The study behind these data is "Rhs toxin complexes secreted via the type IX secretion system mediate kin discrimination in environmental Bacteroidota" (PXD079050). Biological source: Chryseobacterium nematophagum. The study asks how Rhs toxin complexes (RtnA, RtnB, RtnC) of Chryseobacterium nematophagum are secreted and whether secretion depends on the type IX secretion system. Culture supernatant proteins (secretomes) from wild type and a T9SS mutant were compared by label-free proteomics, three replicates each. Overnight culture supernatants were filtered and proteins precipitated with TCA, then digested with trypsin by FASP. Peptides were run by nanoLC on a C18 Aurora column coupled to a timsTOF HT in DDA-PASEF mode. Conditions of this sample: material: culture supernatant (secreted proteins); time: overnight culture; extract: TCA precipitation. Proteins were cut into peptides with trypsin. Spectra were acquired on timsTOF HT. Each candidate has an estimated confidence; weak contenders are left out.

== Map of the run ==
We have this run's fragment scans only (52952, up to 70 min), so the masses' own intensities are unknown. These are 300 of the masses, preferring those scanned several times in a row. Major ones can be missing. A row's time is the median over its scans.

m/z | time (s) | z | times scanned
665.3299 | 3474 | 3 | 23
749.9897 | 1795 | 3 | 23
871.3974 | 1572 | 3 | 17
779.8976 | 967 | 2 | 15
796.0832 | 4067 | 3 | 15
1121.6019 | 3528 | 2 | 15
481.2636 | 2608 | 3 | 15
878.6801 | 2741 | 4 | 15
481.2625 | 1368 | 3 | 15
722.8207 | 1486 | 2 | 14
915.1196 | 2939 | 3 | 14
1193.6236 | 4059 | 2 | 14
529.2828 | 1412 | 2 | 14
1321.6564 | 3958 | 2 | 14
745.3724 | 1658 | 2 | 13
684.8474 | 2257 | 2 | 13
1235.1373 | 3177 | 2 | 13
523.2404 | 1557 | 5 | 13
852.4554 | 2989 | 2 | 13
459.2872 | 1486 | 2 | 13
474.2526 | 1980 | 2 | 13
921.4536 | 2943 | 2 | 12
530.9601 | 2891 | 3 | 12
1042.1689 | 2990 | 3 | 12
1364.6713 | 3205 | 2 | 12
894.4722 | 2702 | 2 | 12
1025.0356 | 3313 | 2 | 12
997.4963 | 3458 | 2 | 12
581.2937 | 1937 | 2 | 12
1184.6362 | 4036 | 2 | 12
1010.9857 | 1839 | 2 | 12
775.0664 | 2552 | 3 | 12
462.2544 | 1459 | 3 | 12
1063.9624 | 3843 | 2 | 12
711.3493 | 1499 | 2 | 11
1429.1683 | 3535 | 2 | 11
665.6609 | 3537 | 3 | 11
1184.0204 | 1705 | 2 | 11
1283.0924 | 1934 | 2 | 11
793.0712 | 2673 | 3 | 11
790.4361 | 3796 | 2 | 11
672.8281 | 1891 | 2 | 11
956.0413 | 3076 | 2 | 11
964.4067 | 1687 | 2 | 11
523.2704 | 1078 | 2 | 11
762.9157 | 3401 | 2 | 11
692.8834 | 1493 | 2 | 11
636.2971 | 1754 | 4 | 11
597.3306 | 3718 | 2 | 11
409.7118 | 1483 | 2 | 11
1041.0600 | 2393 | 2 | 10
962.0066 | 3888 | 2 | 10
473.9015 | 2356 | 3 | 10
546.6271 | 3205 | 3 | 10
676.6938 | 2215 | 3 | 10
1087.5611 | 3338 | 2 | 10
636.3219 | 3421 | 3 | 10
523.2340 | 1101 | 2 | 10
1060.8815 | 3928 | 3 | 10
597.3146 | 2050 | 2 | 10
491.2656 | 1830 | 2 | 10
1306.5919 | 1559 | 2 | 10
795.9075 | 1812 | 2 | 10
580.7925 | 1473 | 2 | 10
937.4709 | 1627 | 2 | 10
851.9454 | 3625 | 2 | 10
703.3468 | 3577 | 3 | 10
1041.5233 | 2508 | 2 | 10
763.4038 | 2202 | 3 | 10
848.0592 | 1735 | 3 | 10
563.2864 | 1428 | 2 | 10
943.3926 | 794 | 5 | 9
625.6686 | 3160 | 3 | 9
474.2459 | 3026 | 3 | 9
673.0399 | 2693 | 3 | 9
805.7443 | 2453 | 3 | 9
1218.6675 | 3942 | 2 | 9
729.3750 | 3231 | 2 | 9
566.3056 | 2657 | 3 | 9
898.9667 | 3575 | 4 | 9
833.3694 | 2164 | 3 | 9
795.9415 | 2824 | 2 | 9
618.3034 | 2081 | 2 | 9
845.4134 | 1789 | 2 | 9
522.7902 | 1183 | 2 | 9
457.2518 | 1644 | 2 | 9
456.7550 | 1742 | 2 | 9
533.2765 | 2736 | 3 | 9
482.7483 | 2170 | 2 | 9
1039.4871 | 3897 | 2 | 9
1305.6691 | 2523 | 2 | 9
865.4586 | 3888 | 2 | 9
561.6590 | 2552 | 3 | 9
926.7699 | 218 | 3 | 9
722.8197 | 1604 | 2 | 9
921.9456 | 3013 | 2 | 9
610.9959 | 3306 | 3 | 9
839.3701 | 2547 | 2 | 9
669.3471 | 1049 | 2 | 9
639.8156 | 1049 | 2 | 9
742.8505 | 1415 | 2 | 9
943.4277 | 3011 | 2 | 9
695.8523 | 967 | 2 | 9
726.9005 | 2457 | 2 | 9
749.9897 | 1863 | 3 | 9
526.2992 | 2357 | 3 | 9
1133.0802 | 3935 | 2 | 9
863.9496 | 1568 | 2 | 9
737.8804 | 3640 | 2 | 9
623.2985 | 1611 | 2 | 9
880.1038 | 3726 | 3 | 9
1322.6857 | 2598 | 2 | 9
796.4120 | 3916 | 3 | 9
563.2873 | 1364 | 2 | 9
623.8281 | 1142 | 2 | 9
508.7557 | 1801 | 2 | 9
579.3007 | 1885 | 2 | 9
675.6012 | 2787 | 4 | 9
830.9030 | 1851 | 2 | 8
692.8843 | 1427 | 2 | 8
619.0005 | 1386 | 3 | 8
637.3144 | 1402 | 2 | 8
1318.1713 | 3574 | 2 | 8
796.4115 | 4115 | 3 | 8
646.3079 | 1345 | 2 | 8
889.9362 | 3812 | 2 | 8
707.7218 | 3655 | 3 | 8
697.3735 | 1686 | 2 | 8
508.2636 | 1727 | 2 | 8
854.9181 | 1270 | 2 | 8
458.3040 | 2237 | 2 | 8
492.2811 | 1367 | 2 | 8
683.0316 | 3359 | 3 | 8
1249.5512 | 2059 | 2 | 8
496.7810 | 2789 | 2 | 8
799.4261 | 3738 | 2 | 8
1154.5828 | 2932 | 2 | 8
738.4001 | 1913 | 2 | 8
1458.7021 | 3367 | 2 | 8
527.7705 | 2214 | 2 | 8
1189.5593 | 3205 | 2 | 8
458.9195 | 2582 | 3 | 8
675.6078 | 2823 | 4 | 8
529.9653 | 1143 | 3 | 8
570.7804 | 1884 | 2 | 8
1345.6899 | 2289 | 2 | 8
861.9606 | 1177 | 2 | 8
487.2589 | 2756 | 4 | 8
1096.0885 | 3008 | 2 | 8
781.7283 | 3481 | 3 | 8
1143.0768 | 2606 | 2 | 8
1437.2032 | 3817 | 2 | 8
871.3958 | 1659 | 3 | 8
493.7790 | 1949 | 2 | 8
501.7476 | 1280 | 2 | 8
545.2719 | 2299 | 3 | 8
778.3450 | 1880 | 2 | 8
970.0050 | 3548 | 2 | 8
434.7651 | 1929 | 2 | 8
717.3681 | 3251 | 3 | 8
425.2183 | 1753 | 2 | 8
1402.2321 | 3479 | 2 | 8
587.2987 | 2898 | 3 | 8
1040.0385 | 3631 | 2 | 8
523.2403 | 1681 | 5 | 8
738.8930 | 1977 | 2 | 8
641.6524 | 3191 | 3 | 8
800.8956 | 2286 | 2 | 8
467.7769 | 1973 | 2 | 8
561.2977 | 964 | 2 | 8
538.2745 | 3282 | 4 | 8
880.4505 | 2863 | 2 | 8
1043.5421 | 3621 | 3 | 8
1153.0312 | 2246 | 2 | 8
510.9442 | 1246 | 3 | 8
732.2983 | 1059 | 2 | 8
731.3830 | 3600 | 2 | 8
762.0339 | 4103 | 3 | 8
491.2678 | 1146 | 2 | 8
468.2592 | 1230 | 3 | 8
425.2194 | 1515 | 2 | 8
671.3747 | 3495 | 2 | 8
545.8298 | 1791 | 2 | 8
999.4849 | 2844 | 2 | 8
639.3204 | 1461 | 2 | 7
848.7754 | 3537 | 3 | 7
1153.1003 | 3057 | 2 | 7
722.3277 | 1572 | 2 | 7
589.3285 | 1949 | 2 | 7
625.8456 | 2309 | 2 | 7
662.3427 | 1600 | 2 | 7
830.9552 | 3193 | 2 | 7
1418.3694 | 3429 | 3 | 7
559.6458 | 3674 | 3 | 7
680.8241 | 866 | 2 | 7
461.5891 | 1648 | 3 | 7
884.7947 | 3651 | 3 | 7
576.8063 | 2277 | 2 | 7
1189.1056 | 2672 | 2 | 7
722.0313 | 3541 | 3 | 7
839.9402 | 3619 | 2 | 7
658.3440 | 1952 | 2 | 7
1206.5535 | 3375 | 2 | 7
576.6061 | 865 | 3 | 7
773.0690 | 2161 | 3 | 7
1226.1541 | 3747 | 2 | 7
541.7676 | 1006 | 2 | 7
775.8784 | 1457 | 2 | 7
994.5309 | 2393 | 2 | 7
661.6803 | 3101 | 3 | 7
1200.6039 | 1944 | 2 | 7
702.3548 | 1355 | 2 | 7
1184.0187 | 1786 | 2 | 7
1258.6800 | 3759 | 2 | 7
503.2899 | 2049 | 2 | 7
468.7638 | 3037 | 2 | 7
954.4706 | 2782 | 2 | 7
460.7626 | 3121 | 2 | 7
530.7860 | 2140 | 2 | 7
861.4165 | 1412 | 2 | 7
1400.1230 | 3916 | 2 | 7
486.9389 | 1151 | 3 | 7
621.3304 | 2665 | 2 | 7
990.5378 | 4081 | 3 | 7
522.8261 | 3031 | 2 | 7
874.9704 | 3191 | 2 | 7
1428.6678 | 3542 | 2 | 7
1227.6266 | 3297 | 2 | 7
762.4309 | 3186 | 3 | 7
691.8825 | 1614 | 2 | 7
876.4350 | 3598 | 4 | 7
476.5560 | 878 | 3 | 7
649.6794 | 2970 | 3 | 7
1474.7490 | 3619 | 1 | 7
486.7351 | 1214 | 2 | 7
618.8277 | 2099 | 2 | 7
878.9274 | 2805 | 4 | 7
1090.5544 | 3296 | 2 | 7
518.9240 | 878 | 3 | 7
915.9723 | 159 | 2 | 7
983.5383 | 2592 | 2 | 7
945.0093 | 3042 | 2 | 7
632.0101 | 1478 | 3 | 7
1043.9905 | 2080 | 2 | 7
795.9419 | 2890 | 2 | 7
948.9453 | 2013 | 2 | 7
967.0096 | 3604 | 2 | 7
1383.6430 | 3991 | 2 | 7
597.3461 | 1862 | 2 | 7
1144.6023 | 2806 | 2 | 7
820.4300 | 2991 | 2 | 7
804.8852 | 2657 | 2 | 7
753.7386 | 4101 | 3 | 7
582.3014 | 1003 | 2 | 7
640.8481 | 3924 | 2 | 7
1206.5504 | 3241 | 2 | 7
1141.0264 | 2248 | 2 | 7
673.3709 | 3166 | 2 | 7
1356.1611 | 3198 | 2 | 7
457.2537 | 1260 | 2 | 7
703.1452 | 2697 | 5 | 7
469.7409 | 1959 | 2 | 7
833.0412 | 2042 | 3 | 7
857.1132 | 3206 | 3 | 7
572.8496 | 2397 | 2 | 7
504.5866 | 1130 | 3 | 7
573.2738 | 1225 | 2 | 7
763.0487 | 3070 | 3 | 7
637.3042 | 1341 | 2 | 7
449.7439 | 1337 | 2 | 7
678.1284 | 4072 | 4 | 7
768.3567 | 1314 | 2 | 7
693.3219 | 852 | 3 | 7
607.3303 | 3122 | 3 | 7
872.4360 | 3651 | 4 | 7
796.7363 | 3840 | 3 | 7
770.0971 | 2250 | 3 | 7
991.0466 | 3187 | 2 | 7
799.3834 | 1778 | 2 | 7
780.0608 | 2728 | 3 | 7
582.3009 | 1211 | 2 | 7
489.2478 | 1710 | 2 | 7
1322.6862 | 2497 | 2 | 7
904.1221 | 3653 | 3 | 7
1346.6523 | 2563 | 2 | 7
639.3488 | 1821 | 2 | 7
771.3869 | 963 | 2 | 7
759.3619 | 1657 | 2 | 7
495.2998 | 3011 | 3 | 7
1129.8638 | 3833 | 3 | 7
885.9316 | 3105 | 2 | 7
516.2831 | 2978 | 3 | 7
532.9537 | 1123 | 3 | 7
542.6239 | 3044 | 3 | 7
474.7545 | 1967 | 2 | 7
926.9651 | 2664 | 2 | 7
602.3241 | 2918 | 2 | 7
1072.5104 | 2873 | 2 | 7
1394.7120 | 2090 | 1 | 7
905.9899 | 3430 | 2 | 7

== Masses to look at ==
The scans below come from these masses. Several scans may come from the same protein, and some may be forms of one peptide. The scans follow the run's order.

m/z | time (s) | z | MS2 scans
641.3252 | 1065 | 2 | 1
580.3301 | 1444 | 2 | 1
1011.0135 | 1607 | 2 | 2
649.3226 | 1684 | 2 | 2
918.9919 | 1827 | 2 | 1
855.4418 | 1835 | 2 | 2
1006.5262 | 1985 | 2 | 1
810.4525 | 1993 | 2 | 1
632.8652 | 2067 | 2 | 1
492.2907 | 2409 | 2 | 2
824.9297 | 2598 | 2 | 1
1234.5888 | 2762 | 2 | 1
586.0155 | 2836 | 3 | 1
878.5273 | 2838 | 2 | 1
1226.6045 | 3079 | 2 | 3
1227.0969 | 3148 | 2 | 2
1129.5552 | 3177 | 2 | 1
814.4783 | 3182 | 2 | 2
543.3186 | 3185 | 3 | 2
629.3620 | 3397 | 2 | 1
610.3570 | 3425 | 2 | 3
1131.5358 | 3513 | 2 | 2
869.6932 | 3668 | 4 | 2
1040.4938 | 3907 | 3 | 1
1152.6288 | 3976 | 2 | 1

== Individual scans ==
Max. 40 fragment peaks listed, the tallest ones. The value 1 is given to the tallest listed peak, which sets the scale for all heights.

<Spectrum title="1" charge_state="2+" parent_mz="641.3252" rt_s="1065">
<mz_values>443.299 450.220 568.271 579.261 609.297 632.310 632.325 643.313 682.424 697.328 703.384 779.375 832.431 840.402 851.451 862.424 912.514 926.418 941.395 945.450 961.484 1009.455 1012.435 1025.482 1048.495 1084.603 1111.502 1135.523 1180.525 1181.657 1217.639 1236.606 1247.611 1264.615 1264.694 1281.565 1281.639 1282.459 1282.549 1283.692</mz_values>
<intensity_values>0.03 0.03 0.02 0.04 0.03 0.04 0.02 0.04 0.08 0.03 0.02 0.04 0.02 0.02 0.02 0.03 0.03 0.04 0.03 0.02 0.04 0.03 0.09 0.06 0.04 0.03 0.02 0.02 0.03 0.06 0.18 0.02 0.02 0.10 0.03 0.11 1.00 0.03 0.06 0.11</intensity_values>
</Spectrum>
Proposed peptide: KQVM[+15.9949]SIETDSK (confidence 90%)
Source protein: Tryptophan--tRNA ligase (trpS, A0A3M7TCQ5)
Interpreted peaks:
450.220: y4
568.271: b10^2
579.261: y5
632.310: prec-H2O^2
703.384: b6
779.375: y7
832.431: b7
926.418: y8
961.484: y9-CH4SO
1025.482: y9
1048.495: b9
1135.523: b10
1281.639: prec

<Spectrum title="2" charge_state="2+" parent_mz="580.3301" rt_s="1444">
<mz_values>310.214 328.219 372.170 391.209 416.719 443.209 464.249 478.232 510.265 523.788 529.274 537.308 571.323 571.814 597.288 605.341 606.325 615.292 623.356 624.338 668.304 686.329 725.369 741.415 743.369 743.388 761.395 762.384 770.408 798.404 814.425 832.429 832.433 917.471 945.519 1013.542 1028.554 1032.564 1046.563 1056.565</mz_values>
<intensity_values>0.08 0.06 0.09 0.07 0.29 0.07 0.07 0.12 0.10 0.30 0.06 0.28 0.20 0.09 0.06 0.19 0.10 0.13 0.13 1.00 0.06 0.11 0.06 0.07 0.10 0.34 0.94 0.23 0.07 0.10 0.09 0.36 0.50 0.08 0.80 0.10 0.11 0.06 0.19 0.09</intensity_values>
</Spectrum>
Proposed peptide: LTLAHSFKDK (confidence 99%)
Source protein: Tryptophan--tRNA ligase (trpS, A0A3M7TCQ5)
Interpreted peaks:
310.214: b3-H2O
328.219: b3
372.170: int(HSF)
416.719: y7^2
478.232: int(SFKD)
523.788: y9^2
537.308: y4
571.323: prec-H2O^2
571.814: prec-NH3^2
605.341: b6-H2O
606.325: y5-H2O
623.356: b6
624.338: y5
743.388: y6-H2O
761.395: y6
814.425: y7-H2O
832.433: y7
945.519: y8
1013.542: b9
1028.554: y9-H2O
1046.563: y9

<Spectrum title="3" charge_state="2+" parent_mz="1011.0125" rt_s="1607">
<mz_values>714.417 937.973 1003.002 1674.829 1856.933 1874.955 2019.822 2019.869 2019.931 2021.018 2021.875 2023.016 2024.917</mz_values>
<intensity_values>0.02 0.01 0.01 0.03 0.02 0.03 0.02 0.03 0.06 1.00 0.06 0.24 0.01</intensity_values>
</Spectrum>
Proposed peptide: KGNITSINKDESSGGSVSIQ (confidence 60%) or other (confidence 40%)
Source protein: DUF2807 domain-containing protein (D1632_05045, A0A3M7LC19), if the peptide is right
Interpreted peaks:
714.417: b7
937.973: b19^2
1674.829: b17
1856.933: b19-H2O
1874.955: b19
2021.018: prec

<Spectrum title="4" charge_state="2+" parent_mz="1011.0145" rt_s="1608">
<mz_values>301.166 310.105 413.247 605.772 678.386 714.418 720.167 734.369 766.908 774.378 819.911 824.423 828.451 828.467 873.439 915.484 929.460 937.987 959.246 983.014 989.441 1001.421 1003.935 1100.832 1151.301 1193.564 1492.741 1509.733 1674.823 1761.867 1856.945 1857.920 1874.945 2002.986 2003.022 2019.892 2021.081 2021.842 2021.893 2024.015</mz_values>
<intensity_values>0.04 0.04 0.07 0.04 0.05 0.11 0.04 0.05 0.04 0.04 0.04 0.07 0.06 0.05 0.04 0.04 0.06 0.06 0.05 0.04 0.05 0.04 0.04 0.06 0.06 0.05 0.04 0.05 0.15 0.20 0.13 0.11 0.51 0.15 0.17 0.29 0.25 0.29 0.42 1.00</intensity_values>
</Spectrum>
Proposed peptide: KGNITSINKDESSGGSVSIQ (confidence 90%)
Source protein: DUF2807 domain-containing protein (D1632_05045, A0A3M7LC19)
Interpreted peaks:
413.247: b4
714.418: b7
734.369: y8
828.451: b8
929.460: b19-NH3^2
937.987: b19^2
1193.564: y12
1674.823: b17
1761.867: b18
1856.945: b19-H2O
1857.920: b19-NH3
1874.945: b19

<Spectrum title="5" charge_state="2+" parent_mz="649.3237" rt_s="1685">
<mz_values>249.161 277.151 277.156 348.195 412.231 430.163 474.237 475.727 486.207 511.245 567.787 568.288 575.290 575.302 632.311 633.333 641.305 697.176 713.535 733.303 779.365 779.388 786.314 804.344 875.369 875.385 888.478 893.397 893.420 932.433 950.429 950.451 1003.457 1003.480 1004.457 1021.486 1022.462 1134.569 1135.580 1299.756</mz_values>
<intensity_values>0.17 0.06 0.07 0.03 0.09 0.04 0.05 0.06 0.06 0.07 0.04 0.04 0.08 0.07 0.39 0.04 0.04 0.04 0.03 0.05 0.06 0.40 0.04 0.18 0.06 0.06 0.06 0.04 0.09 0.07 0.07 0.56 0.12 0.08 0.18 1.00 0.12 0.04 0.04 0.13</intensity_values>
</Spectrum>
Proposed peptide: YLAGNFGYGHAK (confidence 99%)
Source protein: Tryptophan--tRNA ligase (trpS, A0A3M7TCQ5)
Interpreted peaks:
249.161: a2
277.156: b2
348.195: b3
412.231: y4
475.727: y9^2
511.245: y10^2
567.787: y11^2
568.288: y11^2 isotope
575.290: y5
632.311: y6
779.388: y7
893.420: y8
950.451: y9
1004.457: y10-NH3
1021.486: y10
1134.569: y11
1135.580: y11 isotope

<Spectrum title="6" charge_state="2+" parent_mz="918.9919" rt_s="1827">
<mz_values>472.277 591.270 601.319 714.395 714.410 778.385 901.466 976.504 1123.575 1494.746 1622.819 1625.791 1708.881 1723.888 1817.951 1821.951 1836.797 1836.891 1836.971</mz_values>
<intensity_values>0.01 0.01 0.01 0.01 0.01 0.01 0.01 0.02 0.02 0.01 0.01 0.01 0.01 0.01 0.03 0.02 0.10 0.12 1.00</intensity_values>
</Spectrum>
Proposed peptide: LTKEEIFSGIKNNSEK (confidence 90%)
Source protein: Damage-inducible protein DinB (D1632_17015, A0A3M7L8Y2)
Interpreted peaks:
472.277: b4
591.270: y5
601.319: b5
714.410: b6
976.504: y9
1123.575: y10
1494.746: y13
1723.888: y15
1836.971: prec

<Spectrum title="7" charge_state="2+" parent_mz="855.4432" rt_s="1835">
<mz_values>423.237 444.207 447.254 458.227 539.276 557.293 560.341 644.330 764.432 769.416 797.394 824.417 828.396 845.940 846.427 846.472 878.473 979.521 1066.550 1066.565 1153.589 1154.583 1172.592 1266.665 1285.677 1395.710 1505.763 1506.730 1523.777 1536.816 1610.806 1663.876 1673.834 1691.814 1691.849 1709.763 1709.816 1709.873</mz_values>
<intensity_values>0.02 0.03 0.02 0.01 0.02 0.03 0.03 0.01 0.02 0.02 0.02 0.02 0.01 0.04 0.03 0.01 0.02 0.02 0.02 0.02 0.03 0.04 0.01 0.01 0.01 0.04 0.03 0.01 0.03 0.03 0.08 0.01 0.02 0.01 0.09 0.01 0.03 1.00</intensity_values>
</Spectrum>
Proposed peptide: VSQELSSTNGFLGDKK (confidence 99%)
Source protein: Glucose-1-phosphate thymidylyltransferase (D1631_18025, A0A3M7TKX2)
Interpreted peaks:
444.207: b4
447.254: y4
458.227: int(SQEL)
539.276: b5-H2O
557.293: b5
560.341: y5
644.330: b6
764.432: y7
797.394: y15-NH3^2
846.427: prec-H2O^2
878.473: y8
979.521: y9
1066.550: y10
1153.589: y11
1154.583: y11 isotope
1266.665: y12
1395.710: y13
1505.763: y14-H2O
1506.730: y14-NH3
1523.777: y14
1610.806: y15
1709.873: prec

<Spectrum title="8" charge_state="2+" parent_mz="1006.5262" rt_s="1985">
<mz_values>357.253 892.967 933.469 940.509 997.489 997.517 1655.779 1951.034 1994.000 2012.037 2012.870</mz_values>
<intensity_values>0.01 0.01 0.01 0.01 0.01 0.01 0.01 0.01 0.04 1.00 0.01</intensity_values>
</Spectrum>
Proposed peptide: NLTKENEKDSVFSYPIK (confidence 90%)
Source protein: F0F1 ATP synthase subunit epsilon (D1631_11355, A0A3M7THW5)
Interpreted peaks:
357.253: y3
892.967: y15^2
933.469: b16^2
940.509: y8
997.517: prec-H2O^2
1655.779: b14
2012.037: prec

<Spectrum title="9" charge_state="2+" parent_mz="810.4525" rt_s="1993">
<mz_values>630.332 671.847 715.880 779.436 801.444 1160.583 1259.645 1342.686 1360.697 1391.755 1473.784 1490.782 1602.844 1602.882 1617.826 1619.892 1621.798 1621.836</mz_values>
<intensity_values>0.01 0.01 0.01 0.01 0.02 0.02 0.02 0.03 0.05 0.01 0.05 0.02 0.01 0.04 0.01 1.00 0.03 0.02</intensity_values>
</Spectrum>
Proposed peptide: no peptide assigned

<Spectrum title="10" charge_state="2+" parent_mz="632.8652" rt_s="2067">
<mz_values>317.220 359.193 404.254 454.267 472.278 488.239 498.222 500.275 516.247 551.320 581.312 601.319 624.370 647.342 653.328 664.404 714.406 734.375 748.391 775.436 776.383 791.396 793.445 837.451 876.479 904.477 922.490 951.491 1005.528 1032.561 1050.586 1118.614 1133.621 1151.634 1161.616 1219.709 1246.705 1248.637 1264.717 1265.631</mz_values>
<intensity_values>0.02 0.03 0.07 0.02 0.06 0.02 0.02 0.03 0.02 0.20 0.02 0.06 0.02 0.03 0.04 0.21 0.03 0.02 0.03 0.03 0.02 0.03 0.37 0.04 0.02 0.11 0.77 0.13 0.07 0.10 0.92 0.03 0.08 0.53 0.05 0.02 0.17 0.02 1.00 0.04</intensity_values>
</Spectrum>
Relative to scan 6, this peptide measures about 572.25 Da lighter. Recurring here: scan 6's b4, b5 and b6. Moved by the same mass: scan 6's y9 to 404.254 (y4 here), y10 to 551.320 (y5 here), y13 to 922.490 (y8 here), y15 to 1151.634 (y10 here).
Proposed peptide: LTKEEIFSGIK (confidence 99%)
Source protein: Damage-inducible protein DinB (D1632_17015, A0A3M7L8Y2)
Interpreted peaks:
317.220: y3
359.193: int(TKE)
404.254: y4
454.267: b4-H2O
472.278: b4
488.239: int(TKEE)
500.275: int(KEEI)
551.320: y5
601.319: b5
664.404: y6
714.406: b6
775.436: y7-H2O
793.445: y7
904.477: y8-H2O
922.490: y8
1005.528: b9
1050.586: y9
1118.614: b10
1133.621: y10-H2O
1151.634: y10
1264.717: prec

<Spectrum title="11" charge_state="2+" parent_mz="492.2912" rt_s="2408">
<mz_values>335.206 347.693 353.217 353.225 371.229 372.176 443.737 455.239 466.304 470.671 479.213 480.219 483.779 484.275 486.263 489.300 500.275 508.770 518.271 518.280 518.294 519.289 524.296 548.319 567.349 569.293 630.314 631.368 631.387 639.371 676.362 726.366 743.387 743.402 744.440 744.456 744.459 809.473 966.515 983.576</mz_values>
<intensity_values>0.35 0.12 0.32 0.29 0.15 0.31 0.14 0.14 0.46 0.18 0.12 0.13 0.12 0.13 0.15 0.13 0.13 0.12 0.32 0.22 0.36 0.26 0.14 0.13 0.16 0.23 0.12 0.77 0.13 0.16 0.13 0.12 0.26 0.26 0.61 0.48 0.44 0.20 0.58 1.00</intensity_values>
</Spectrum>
Proposed peptide: [-17.0265]-QKLLELEK (confidence 90%)
Source protein: Methylated-DNA--protein-cysteine methyltransferase (D1632_09525, A0A3M7LC86)
Interpreted peaks:
335.206: b3-H2O
353.217: b3
371.229: y3-H2O
372.176: int(ELE)
466.304: b4
483.779: prec-NH3^2
500.275: y4-H2O
518.280: y4
631.368: y5
744.456: y6
983.576: prec

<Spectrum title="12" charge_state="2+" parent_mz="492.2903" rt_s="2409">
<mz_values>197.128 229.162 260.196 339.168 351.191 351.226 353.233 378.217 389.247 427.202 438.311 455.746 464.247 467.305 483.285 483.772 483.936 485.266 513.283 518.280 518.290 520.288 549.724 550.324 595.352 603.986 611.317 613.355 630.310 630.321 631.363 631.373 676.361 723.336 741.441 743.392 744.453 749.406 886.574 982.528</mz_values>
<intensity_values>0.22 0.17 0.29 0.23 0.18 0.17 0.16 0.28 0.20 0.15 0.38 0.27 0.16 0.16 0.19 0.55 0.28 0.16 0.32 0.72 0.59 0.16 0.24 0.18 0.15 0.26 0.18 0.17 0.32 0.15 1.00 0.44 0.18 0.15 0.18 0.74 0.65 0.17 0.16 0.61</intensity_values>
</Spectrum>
Same precursor as scan 11 and at about the same time. The peaks in common include scan 11's y4, y5 and y6.
Proposed peptide: [-17.0265]-QKLLELEK (confidence 90%)
Source protein: Methylated-DNA--protein-cysteine methyltransferase (D1632_09525, A0A3M7LC86)
Interpreted peaks:
389.247: y3
483.285: prec-H2O^2
483.772: prec-NH3^2
518.280: y4
595.352: b5
613.355: y5-H2O
631.363: y5
744.453: y6

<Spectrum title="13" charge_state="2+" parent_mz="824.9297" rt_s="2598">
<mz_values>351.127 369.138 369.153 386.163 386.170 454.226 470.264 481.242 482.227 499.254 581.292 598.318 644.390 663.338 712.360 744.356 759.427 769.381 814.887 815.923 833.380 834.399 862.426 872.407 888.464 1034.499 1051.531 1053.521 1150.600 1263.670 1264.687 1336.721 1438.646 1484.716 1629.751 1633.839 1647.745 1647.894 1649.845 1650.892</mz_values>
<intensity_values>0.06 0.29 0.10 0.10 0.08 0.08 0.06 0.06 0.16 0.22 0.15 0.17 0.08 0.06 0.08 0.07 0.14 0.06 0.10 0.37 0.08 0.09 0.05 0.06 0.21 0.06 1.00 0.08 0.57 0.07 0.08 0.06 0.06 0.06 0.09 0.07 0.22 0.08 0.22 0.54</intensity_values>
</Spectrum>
Proposed peptide: QGEALVYEDELIAAK (confidence 90%)
Source protein: Glucose-1-phosphate thymidylyltransferase (D1631_18025, A0A3M7TKX2)
Interpreted peaks:
369.138: b4-NH3
386.170: b4
481.242: b5-H2O
482.227: b5-NH3
499.254: b5
581.292: b6-NH3
598.318: b6
644.390: y6
744.356: b7-NH3
759.427: y7
815.923: prec-H2O^2
872.407: b8-H2O
888.464: y8
1034.499: y9-NH3
1051.531: y9
1150.600: y10
1263.670: y11
1484.716: b14-H2O

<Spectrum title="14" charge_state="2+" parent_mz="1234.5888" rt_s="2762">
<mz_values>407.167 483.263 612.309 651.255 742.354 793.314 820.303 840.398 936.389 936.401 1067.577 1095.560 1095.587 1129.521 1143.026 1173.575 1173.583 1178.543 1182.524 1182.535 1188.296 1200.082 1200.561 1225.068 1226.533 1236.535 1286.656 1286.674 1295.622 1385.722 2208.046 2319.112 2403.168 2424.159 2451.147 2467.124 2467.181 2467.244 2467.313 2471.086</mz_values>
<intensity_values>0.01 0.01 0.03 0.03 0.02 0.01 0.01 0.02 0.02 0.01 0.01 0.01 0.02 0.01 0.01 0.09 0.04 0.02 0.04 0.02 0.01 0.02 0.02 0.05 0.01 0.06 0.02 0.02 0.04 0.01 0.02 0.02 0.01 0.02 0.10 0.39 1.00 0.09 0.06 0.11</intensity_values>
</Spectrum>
Proposed peptide: FNNQM[+15.9949]GEVFVLPQSELQENTK (confidence 90%)
Source protein: Tryptophan--tRNA ligase (trpS, A0A3M7TCQ5)
Interpreted peaks:
651.255: b5
936.389: b8
1173.575: y10
1182.524: b10
1286.656: y11
1385.722: y12

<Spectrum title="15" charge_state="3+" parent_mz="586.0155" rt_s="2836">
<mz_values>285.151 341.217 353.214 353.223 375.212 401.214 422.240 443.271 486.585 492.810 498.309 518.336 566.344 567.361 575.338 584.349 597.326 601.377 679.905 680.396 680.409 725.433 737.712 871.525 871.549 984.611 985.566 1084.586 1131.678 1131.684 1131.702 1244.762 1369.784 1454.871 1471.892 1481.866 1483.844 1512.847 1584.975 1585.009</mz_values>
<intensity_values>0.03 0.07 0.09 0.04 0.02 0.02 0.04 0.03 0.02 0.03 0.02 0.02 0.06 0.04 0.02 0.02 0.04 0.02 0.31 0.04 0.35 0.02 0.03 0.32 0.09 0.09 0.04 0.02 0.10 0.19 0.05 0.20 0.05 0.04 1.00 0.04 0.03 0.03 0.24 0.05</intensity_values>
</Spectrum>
Proposed peptide: GNIINIFLPEKELKK (confidence 99%)
Source protein: Tryptophan--tRNA ligase (trpS, A0A3M7TCQ5)
Interpreted peaks:
341.217: int(NII)
492.810: y8^2
566.344: y9^2
597.326: int(PEKEL)
679.905: y11^2
680.409: y11^2 isotope
871.525: y7
984.611: y8
1131.678: y9
1244.762: y10
1454.871: y12-NH3
1471.892: y12
1584.975: y13

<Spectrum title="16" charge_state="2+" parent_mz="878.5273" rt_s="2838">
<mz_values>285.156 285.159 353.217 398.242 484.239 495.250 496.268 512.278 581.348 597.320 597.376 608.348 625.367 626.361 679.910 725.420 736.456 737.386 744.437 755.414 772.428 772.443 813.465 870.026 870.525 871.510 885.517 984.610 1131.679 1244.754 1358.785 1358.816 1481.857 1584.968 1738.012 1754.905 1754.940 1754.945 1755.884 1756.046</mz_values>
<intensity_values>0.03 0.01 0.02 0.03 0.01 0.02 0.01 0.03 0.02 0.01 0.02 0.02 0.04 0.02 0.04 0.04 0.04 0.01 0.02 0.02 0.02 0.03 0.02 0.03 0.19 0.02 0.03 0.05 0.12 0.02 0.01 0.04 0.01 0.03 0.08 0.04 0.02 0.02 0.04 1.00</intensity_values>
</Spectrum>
The same neutral mass as scan 15, at another charge and at about the same time. Recurring here: scan 15's y7, y8, y9, y10, y11^2 and y13.
Proposed peptide: GNIINIFLPEKELKK (confidence 99%)
Source protein: Tryptophan--tRNA ligase (trpS, A0A3M7TCQ5)
Interpreted peaks:
285.156: b3
398.242: b4
484.239: int(PEKE)
495.250: b5-NH3
512.278: b5
597.320: int(PEKEL)
597.376: a6
608.348: b6-NH3
625.367: b6
679.910: y11^2
725.420: int(PEKELK)
736.456: y12^2
744.437: a7
755.414: b7-NH3
772.428: b7
871.510: y7
885.517: b8
984.610: y8
1131.679: y9
1244.754: y10
1358.816: y11
1481.857: b13
1584.968: y13
1756.046: prec

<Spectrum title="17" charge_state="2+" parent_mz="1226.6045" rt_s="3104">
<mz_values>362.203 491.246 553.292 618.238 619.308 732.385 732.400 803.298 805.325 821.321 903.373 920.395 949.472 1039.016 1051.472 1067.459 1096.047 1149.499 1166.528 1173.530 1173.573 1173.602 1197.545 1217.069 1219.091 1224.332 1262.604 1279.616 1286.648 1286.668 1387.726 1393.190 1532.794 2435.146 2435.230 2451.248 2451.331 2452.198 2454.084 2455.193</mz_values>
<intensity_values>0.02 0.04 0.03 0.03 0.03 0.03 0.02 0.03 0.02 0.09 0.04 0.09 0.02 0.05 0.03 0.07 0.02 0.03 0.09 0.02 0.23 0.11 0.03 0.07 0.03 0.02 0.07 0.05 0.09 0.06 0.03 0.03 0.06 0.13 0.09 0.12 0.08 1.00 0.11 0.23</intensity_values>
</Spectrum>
Proposed peptide: FNNQMGEVFVLPQSELQENTK (confidence 99%)
Source protein: Tryptophan--tRNA ligase (trpS, A0A3M7TCQ5)
Interpreted peaks:
362.203: y3
491.246: y4
618.238: b5-NH3
619.308: y5
732.385: y6
821.321: b7
903.373: b8-NH3
920.395: b8
1039.016: y18^2
1067.459: b9
1096.047: y19^2
1149.499: b10-NH3
1166.528: b10
1173.573: y10
1279.616: b11
1286.668: y11
1532.794: y13

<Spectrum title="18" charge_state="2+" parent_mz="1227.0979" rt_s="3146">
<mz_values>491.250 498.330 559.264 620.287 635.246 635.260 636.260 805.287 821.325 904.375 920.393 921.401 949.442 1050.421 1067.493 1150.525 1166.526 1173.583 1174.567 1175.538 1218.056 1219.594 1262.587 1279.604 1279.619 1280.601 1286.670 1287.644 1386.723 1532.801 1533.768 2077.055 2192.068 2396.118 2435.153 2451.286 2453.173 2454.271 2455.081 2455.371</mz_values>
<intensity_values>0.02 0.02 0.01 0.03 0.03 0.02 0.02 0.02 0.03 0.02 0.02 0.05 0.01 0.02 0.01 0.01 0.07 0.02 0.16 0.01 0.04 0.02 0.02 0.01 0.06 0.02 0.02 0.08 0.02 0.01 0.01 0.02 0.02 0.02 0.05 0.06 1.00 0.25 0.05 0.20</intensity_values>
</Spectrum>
Compared with scan 17, the neutral mass is about 0.99 Da heavier. The peaks in common include that scan's b7, b8, b10, b11 and y4. Shifted by that mass: that scan's y5 to 620.287, y10 to 1174.567, y11 to 1287.644, y13 to 1533.768.
Proposed peptide: FNNQMGEVFVLPQSELQ[+0.9840]ENTK (confidence 90%) or FNNQMGEVFVLPQSELQEN[+0.9840]TK (confidence 5%)
Source protein: Tryptophan--tRNA ligase (trpS, A0A3M7TCQ5)
Interpreted peaks (best match):
491.250: y4
620.287: y5
635.260: b5
821.325: b7
920.393: b8
949.442: y8
1050.421: b9-NH3
1166.526: b10
1174.567: y10
1262.587: b11-NH3
1279.619: b11
1287.644: y11
1386.723: y12
1533.768: y13
2192.068: y19
2453.173: prec

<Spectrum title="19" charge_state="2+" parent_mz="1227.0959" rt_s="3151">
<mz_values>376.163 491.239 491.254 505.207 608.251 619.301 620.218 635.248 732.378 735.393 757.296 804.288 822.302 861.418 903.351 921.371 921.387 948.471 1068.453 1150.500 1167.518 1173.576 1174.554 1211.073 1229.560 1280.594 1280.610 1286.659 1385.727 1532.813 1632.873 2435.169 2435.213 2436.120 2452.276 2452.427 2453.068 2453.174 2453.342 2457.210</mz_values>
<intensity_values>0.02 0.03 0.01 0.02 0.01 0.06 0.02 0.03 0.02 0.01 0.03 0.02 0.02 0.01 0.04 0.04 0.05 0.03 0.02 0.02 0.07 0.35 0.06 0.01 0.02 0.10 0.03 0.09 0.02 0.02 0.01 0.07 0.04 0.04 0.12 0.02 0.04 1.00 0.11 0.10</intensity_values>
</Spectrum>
Against scan 17, the neutral mass is about 0.98 Da heavier. Recurring here: that scan's y4, y5, y6, y10, y11 and y13. Moved by the same mass: scan 17's b7 to 822.302, b8 to 921.371, b9 to 1068.453, b10 to 1167.518, b11 to 1280.594.
Proposed peptide: FNNQ[+0.9840]MGEVFVLPQSELQENTK (confidence 85%) or FNN[+0.9840]QMGEVFVLPQSELQENTK (confidence 5%) or FN[+0.9840]NQMGEVFVLPQSELQENTK (confidence 5%)
Source protein: Tryptophan--tRNA ligase (trpS, A0A3M7TCQ5)
Interpreted peaks (best match):
376.163: b3
491.239: y4
505.207: b4
619.301: y5
732.378: y6
804.288: b7-H2O
822.302: b7
861.418: y7
903.351: b8-H2O
921.371: b8
948.471: y8
1068.453: b9
1150.500: b10-NH3
1167.518: b10
1173.576: y10
1280.594: b11
1286.659: y11
1385.727: y12
1532.813: y13
2453.174: prec

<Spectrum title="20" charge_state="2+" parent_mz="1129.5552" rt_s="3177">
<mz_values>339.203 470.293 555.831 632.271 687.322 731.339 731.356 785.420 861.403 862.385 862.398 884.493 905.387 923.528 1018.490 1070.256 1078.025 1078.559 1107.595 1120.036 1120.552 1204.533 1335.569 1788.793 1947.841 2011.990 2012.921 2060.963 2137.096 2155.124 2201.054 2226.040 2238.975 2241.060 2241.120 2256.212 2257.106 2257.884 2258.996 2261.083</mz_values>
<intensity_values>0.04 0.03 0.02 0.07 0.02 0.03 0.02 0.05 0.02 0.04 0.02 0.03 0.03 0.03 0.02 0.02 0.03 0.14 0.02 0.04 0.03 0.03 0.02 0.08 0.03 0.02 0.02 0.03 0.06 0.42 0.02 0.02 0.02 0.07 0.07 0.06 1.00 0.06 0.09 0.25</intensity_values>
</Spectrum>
Proposed peptide: VVISAPENIMNEVMVDNNGGR (confidence 90%)
Source protein: DUF2807 domain-containing protein (D1632_05045, A0A3M7LC19)
Interpreted peaks:
470.293: b5
632.271: y6
731.339: y7
862.385: y8
1204.533: y11
1335.569: y12
1788.793: y16

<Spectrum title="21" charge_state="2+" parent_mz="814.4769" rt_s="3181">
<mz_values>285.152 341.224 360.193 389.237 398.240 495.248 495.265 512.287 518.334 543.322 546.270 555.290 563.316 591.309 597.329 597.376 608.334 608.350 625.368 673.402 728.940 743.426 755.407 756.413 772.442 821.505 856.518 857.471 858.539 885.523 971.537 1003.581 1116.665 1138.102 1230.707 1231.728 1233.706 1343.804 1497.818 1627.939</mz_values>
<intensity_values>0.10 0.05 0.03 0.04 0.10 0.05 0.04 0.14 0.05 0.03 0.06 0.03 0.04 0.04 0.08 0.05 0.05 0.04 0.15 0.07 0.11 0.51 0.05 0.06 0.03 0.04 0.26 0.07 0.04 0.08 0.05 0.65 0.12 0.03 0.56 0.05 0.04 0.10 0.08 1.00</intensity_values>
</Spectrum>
Relative to scan 15, the neutral mass is about 128.09 Da lighter. Moved by the same mass: scan 15's y7 to 743.426 (y6 here), y8 to 856.518 (y7 here), y9 to 1003.581 (y8 here), y10 to 1116.665 (y9 here), y12 to 1343.804 (y11 here).
Proposed peptide: GNIINIFLPEKELK (confidence 99%)
Source protein: Tryptophan--tRNA ligase (trpS, A0A3M7TCQ5)
Interpreted peaks:
285.152: b3
389.237: y3
398.240: b4
495.248: b5-NH3
512.287: b5
597.329: int(PEKEL)
597.376: a6
608.334: b6-NH3
625.368: b6
728.940: y12^2
743.426: y6
755.407: b7-NH3
772.442: b7
856.518: y7
885.523: b8
1003.581: y8
1116.665: y9
1230.707: y10
1343.804: y11
1627.939: prec

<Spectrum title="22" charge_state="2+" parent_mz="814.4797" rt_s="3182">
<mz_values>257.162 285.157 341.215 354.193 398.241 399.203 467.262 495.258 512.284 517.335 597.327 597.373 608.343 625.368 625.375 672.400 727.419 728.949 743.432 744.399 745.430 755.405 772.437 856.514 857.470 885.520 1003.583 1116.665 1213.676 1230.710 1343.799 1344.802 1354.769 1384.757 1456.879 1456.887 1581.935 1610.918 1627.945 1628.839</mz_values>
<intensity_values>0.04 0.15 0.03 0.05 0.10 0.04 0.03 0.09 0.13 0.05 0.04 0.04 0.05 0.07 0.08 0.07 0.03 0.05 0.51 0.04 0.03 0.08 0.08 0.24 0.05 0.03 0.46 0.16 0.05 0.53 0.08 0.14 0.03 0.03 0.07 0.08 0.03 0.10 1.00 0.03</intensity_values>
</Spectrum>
The same precursor as scan 21 and at about the same time. The peaks in common include that scan's b8, y6, y7, y8, y9, y10, y11 and y12^2.
Proposed peptide: GNIINIFLPEKELK (confidence 99%)
Source protein: Tryptophan--tRNA ligase (trpS, A0A3M7TCQ5)
Interpreted peaks:
257.162: a3
285.157: b3
398.241: b4
495.258: b5-NH3
512.284: b5
517.335: y4
597.327: int(PEKEL)
597.373: a6
608.343: b6-NH3
625.368: b6
672.400: y11^2
728.949: y12^2
743.432: y6
755.405: b7-NH3
772.437: b7
856.514: y7
885.520: b8
1003.583: y8
1116.665: y9
1213.676: y10-NH3
1230.710: y10
1343.799: y11
1456.879: y12
1627.945: prec

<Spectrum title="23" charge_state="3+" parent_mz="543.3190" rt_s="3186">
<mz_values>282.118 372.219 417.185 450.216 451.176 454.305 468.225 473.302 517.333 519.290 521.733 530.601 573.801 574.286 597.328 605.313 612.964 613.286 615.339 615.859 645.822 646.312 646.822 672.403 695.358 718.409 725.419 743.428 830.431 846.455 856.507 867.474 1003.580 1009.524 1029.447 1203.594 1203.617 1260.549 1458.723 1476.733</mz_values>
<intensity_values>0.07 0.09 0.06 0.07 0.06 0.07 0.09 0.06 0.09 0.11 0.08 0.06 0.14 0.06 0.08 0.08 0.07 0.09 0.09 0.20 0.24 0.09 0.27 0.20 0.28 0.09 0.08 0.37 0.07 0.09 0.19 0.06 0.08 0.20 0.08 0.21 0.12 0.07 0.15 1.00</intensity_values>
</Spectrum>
Same neutral mass as scan 21, at another charge and at about the same time. Shared peaks include that scan's y6, y7 and y8.
Proposed peptide: GNIINIFLPEKELK (confidence 90%)
Source protein: Tryptophan--tRNA ligase (trpS, A0A3M7TCQ5)
Interpreted peaks:
372.219: y6^2
454.305: int(IINI)
517.333: y4
615.859: y10^2
672.403: y11^2
725.419: y6-H2O
743.428: y6
856.507: y7
1003.580: y8

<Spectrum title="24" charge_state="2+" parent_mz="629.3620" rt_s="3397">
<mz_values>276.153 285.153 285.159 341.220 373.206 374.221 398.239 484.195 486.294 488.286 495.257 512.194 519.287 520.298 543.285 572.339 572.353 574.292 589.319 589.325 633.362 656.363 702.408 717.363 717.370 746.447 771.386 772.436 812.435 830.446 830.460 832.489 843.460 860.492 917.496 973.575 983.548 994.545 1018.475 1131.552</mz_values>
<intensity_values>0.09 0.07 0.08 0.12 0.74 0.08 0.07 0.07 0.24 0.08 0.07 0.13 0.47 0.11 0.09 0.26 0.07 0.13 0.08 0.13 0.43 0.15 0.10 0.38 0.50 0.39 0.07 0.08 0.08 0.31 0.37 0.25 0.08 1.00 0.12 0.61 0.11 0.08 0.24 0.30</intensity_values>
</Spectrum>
Against scan 21, the neutral mass is about 370.23 Da lighter. The peaks in common include that scan's b3, b4 and b7. Shifted by that mass: scan 21's y6 to 373.206 (y3 here), y7 to 486.294 (y4 here), y8 to 633.362 (y5 here), y9 to 746.447 (y6 here), y10 to 860.492 (y7 here).
Proposed peptide: GNIINIFLPEK (confidence 99%)
Source protein: Tryptophan--tRNA ligase (trpS, A0A3M7TCQ5)
Interpreted peaks:
276.153: y2
285.153: b3
341.220: int(NII)
373.206: y3
398.239: b4
486.294: y4
488.286: int(INIF)
495.257: b5-NH3
633.362: y5
746.447: y6
772.436: b7
843.460: y7-NH3
860.492: y7
973.575: y8

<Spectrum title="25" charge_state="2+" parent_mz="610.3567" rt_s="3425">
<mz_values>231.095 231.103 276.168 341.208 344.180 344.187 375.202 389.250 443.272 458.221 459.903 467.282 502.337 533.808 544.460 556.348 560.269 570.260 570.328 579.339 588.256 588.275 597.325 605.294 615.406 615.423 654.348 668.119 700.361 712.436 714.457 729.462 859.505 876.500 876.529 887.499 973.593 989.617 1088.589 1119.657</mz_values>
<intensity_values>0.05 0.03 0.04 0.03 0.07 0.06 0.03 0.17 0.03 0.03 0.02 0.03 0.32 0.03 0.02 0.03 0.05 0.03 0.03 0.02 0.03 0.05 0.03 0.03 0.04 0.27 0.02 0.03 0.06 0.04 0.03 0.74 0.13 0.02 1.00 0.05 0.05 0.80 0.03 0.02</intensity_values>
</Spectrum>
Proposed peptide: TELFNLILTR (confidence 99%)
Source protein: Tryptophan--tRNA ligase (trpS, A0A3M7TCQ5)
Interpreted peaks:
231.095: b2
276.168: y2
344.180: b3
375.202: int(LFN)
389.250: y3
502.337: y4
588.275: b5-NH3
605.294: b5
615.423: y5
700.361: b6-H2O
712.436: y6-NH3
729.462: y6
859.505: y7-NH3
876.529: y7
989.617: y8

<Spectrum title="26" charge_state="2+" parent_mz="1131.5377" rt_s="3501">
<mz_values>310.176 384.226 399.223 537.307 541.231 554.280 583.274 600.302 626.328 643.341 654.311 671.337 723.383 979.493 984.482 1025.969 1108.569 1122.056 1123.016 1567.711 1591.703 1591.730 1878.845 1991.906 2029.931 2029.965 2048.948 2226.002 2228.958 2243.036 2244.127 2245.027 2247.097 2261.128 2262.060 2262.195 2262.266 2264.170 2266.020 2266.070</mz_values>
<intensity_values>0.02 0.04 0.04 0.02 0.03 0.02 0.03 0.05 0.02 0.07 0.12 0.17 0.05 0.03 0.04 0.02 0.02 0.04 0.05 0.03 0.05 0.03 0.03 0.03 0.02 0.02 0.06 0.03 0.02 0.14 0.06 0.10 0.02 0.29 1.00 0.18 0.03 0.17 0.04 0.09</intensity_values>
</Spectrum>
Proposed peptide: NVGITDAPMTDYNFWNIYK (confidence 99%)
Source protein: Damage-inducible protein DinB (D1632_17015, A0A3M7L8Y2)
Interpreted peaks:
310.176: y2
384.226: b4
537.307: y4
583.274: b6-NH3
600.302: b6
643.341: a7
654.311: b7-NH3
671.337: b7
723.383: y5
1123.016: prec-NH3^2
1591.730: y12
1878.845: y15
1991.906: y16
2048.948: y17
2262.060: prec

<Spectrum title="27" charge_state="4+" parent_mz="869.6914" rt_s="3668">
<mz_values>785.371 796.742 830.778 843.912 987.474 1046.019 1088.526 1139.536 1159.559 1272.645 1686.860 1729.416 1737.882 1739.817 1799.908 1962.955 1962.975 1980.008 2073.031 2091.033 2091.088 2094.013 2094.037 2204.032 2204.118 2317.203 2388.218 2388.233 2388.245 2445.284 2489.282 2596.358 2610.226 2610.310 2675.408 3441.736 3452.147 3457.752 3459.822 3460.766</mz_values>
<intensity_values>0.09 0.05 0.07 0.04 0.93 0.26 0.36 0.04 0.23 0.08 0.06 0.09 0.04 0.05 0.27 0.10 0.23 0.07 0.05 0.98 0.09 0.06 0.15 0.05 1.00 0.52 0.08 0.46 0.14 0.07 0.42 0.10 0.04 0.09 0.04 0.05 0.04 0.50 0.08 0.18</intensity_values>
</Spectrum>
Proposed peptide: SLEDPKDPETDKIFAIYQLIATPEQTEDLR (confidence 90%)
Source protein: Tryptophan--tRNA ligase (trpS, A0A3M7TCQ5)
Interpreted peaks:
785.371: b7
843.912: b15^2
987.474: y8
1046.019: b18^2
1088.526: y9
1159.559: y10
1272.645: y11
1799.908: b16
1962.975: b17
2073.031: b18-H2O
2091.033: b18
2204.118: b19
2317.203: b20
2388.233: b21
2489.282: b22

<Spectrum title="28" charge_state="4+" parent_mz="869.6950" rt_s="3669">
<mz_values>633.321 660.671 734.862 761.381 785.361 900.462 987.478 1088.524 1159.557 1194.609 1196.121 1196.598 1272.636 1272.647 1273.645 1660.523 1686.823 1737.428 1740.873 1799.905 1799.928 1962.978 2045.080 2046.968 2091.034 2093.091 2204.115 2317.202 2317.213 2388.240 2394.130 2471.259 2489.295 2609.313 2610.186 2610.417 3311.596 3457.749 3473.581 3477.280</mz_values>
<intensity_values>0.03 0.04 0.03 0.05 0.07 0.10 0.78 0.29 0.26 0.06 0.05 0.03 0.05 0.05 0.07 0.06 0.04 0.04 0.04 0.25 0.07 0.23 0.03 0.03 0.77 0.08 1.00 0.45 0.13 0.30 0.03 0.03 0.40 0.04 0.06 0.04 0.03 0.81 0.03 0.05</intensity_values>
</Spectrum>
Same precursor as scan 27 and at about the same time. The peaks in common include that scan's b19, b20, b21, b22, y8, y9, y10 and y11.
Proposed peptide: SLEDPKDPETDKIFAIYQLIATPEQTEDLR (confidence 90%)
Source protein: Tryptophan--tRNA ligase (trpS, A0A3M7TCQ5)
Interpreted peaks:
633.321: y5
734.862: b13^2
761.381: y6
900.462: b16^2
987.478: y8
1088.524: y9
1159.557: y10
1272.647: y11
1273.645: y11 isotope
1686.823: b15
1799.905: b16
1962.978: b17
2091.034: b18
2204.115: b19
2317.202: b20
2388.240: b21
2471.259: b22-H2O
2489.295: b22

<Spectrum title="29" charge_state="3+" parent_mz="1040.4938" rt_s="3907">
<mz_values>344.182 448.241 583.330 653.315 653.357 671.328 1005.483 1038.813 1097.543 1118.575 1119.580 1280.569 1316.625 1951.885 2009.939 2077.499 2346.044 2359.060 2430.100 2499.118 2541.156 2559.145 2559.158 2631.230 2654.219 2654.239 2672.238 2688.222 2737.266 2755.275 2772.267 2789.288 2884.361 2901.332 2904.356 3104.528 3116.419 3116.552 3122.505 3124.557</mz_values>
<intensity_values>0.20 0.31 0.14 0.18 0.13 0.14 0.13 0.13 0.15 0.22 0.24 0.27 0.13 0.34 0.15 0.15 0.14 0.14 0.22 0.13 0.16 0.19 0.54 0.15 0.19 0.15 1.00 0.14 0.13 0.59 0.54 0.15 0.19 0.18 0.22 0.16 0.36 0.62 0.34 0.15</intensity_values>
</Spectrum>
Proposed peptide: NVGITDAPMTDYNFWNIYKDAEITQLS (confidence 60%) or other (confidence 40%)
Source protein: Damage-inducible protein DinB (D1632_17015, A0A3M7L8Y2), if the peptide is right
Interpreted peaks:
344.182: int(EIT)
448.241: y4
671.328: b7
2359.060: b20
2430.100: b21
2541.156: b22-H2O
2559.145: b22
2654.219: b23-H2O
2672.238: b23
2755.275: b24-H2O
2901.332: b25

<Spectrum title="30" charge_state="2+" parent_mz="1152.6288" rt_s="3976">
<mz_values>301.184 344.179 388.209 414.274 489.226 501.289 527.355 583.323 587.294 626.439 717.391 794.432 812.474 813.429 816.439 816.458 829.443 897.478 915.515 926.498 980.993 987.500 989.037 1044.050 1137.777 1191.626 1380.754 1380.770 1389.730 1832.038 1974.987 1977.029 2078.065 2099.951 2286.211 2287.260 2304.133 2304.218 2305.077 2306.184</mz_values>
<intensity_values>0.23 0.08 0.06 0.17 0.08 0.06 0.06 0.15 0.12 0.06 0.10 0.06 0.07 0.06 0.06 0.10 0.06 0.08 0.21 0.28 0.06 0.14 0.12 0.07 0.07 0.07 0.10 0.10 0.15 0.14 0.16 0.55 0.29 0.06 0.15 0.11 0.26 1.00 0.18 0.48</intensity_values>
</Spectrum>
Proposed peptide: ILTPEYVVFEGEVDSVLLPGK (confidence 90%)
Source protein: F0F1 ATP synthase subunit epsilon (D1631_11355, A0A3M7THW5)
Interpreted peaks:
301.184: y3
414.274: y4
527.355: y5
717.391: b6
794.432: y15^2
816.458: b7
915.515: b8
1191.626: b10
1389.730: y13
1977.029: y18
2078.065: y19

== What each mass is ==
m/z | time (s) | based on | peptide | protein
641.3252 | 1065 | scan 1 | KQVM[+15.9949]SIETDSK | trpS
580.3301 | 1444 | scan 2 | LTLAHSFKDK | trpS
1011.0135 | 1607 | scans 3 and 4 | KGNITSINKDESSGGSVSIQ | DUF2807 domain-containing protein (A0A3M7LC19)
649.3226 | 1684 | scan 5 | YLAGNFGYGHAK | trpS
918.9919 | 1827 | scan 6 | LTKEEIFSGIKNNSEK | Damage-inducible protein DinB (A0A3M7L8Y2)
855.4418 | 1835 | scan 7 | VSQELSSTNGFLGDKK | Glucose-1-phosphate thymidylyltransferase (A0A3M7TKX2)
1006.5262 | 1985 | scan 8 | NLTKENEKDSVFSYPIK | F0F1 ATP synthase subunit epsilon (A0A3M7THW5)
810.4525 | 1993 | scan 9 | unlabelled | -
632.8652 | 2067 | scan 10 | LTKEEIFSGIK | Damage-inducible protein DinB (A0A3M7L8Y2)
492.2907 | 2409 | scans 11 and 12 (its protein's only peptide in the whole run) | [-17.0265]-QKLLELEK | Methylated-DNA--protein-cysteine methyltransferase (A0A3M7LC86) (rests on one peptide)
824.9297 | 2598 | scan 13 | QGEALVYEDELIAAK | Glucose-1-phosphate thymidylyltransferase (A0A3M7TKX2)
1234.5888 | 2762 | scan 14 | FNNQM[+15.9949]GEVFVLPQSELQENTK | trpS
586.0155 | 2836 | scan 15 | GNIINIFLPEKELKK | trpS
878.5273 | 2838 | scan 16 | GNIINIFLPEKELKK | trpS
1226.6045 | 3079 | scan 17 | FNNQMGEVFVLPQSELQENTK | trpS
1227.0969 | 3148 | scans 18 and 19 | FNNQMGEVFVLPQSELQ[+0.9840]ENTK (site uncertain) | trpS
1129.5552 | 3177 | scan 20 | VVISAPENIMNEVMVDNNGGR | DUF2807 domain-containing protein (A0A3M7LC19)
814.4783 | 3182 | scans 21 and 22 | GNIINIFLPEKELK | trpS
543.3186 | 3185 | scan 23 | GNIINIFLPEKELK | trpS
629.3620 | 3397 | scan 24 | GNIINIFLPEK | trpS
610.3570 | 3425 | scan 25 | TELFNLILTR | trpS
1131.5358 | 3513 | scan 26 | NVGITDAPMTDYNFWNIYK | Damage-inducible protein DinB (A0A3M7L8Y2)
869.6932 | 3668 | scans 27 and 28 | SLEDPKDPETDKIFAIYQLIATPEQTEDLR | trpS
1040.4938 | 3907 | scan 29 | NVGITDAPMTDYNFWNIYKDAEITQLS (uncertain) | Damage-inducible protein DinB (A0A3M7L8Y2), if the peptide is right
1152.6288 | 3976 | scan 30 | ILTPEYVVFEGEVDSVLLPGK | F0F1 ATP synthase subunit epsilon (A0A3M7THW5)

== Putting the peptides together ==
- Scans 1, 2, 5, 14, 15, 16, 17, 18, 19, 21, 22, 23, 24, 25, 27 and 28: 9 peptides of Tryptophan--tRNA ligase (trpS, A0A3M7TCQ5). These scans cover residues 104-113, 163-183, 198-252 and 255-276 of its 322 residues.
- Scans 4 and 20: 2 peptides of DUF2807 domain-containing protein (D1632_05045, A0A3M7LC19). These scans cover residues 74-94 and 252-271 of its 271 residues. Scan 3 may belong here too.
- Scans 6, 10 and 26: 3 peptides of Damage-inducible protein DinB (D1632_17015, A0A3M7L8Y2). These scans cover residues 77-92 and 146-164 of its 172 residues. Scan 29 may belong here too.
- Scans 7 and 13: 2 peptides of Glucose-1-phosphate thymidylyltransferase (D1631_18025, A0A3M7TKX2). These scans cover residues 88-102 and 152-167 of its 386 residues.
- Scans 8 and 30: 2 peptides of F0F1 ATP synthase subunit epsilon (D1631_11355, A0A3M7THW5). These scans cover residues 5-25 and 61-77 of its 93 residues.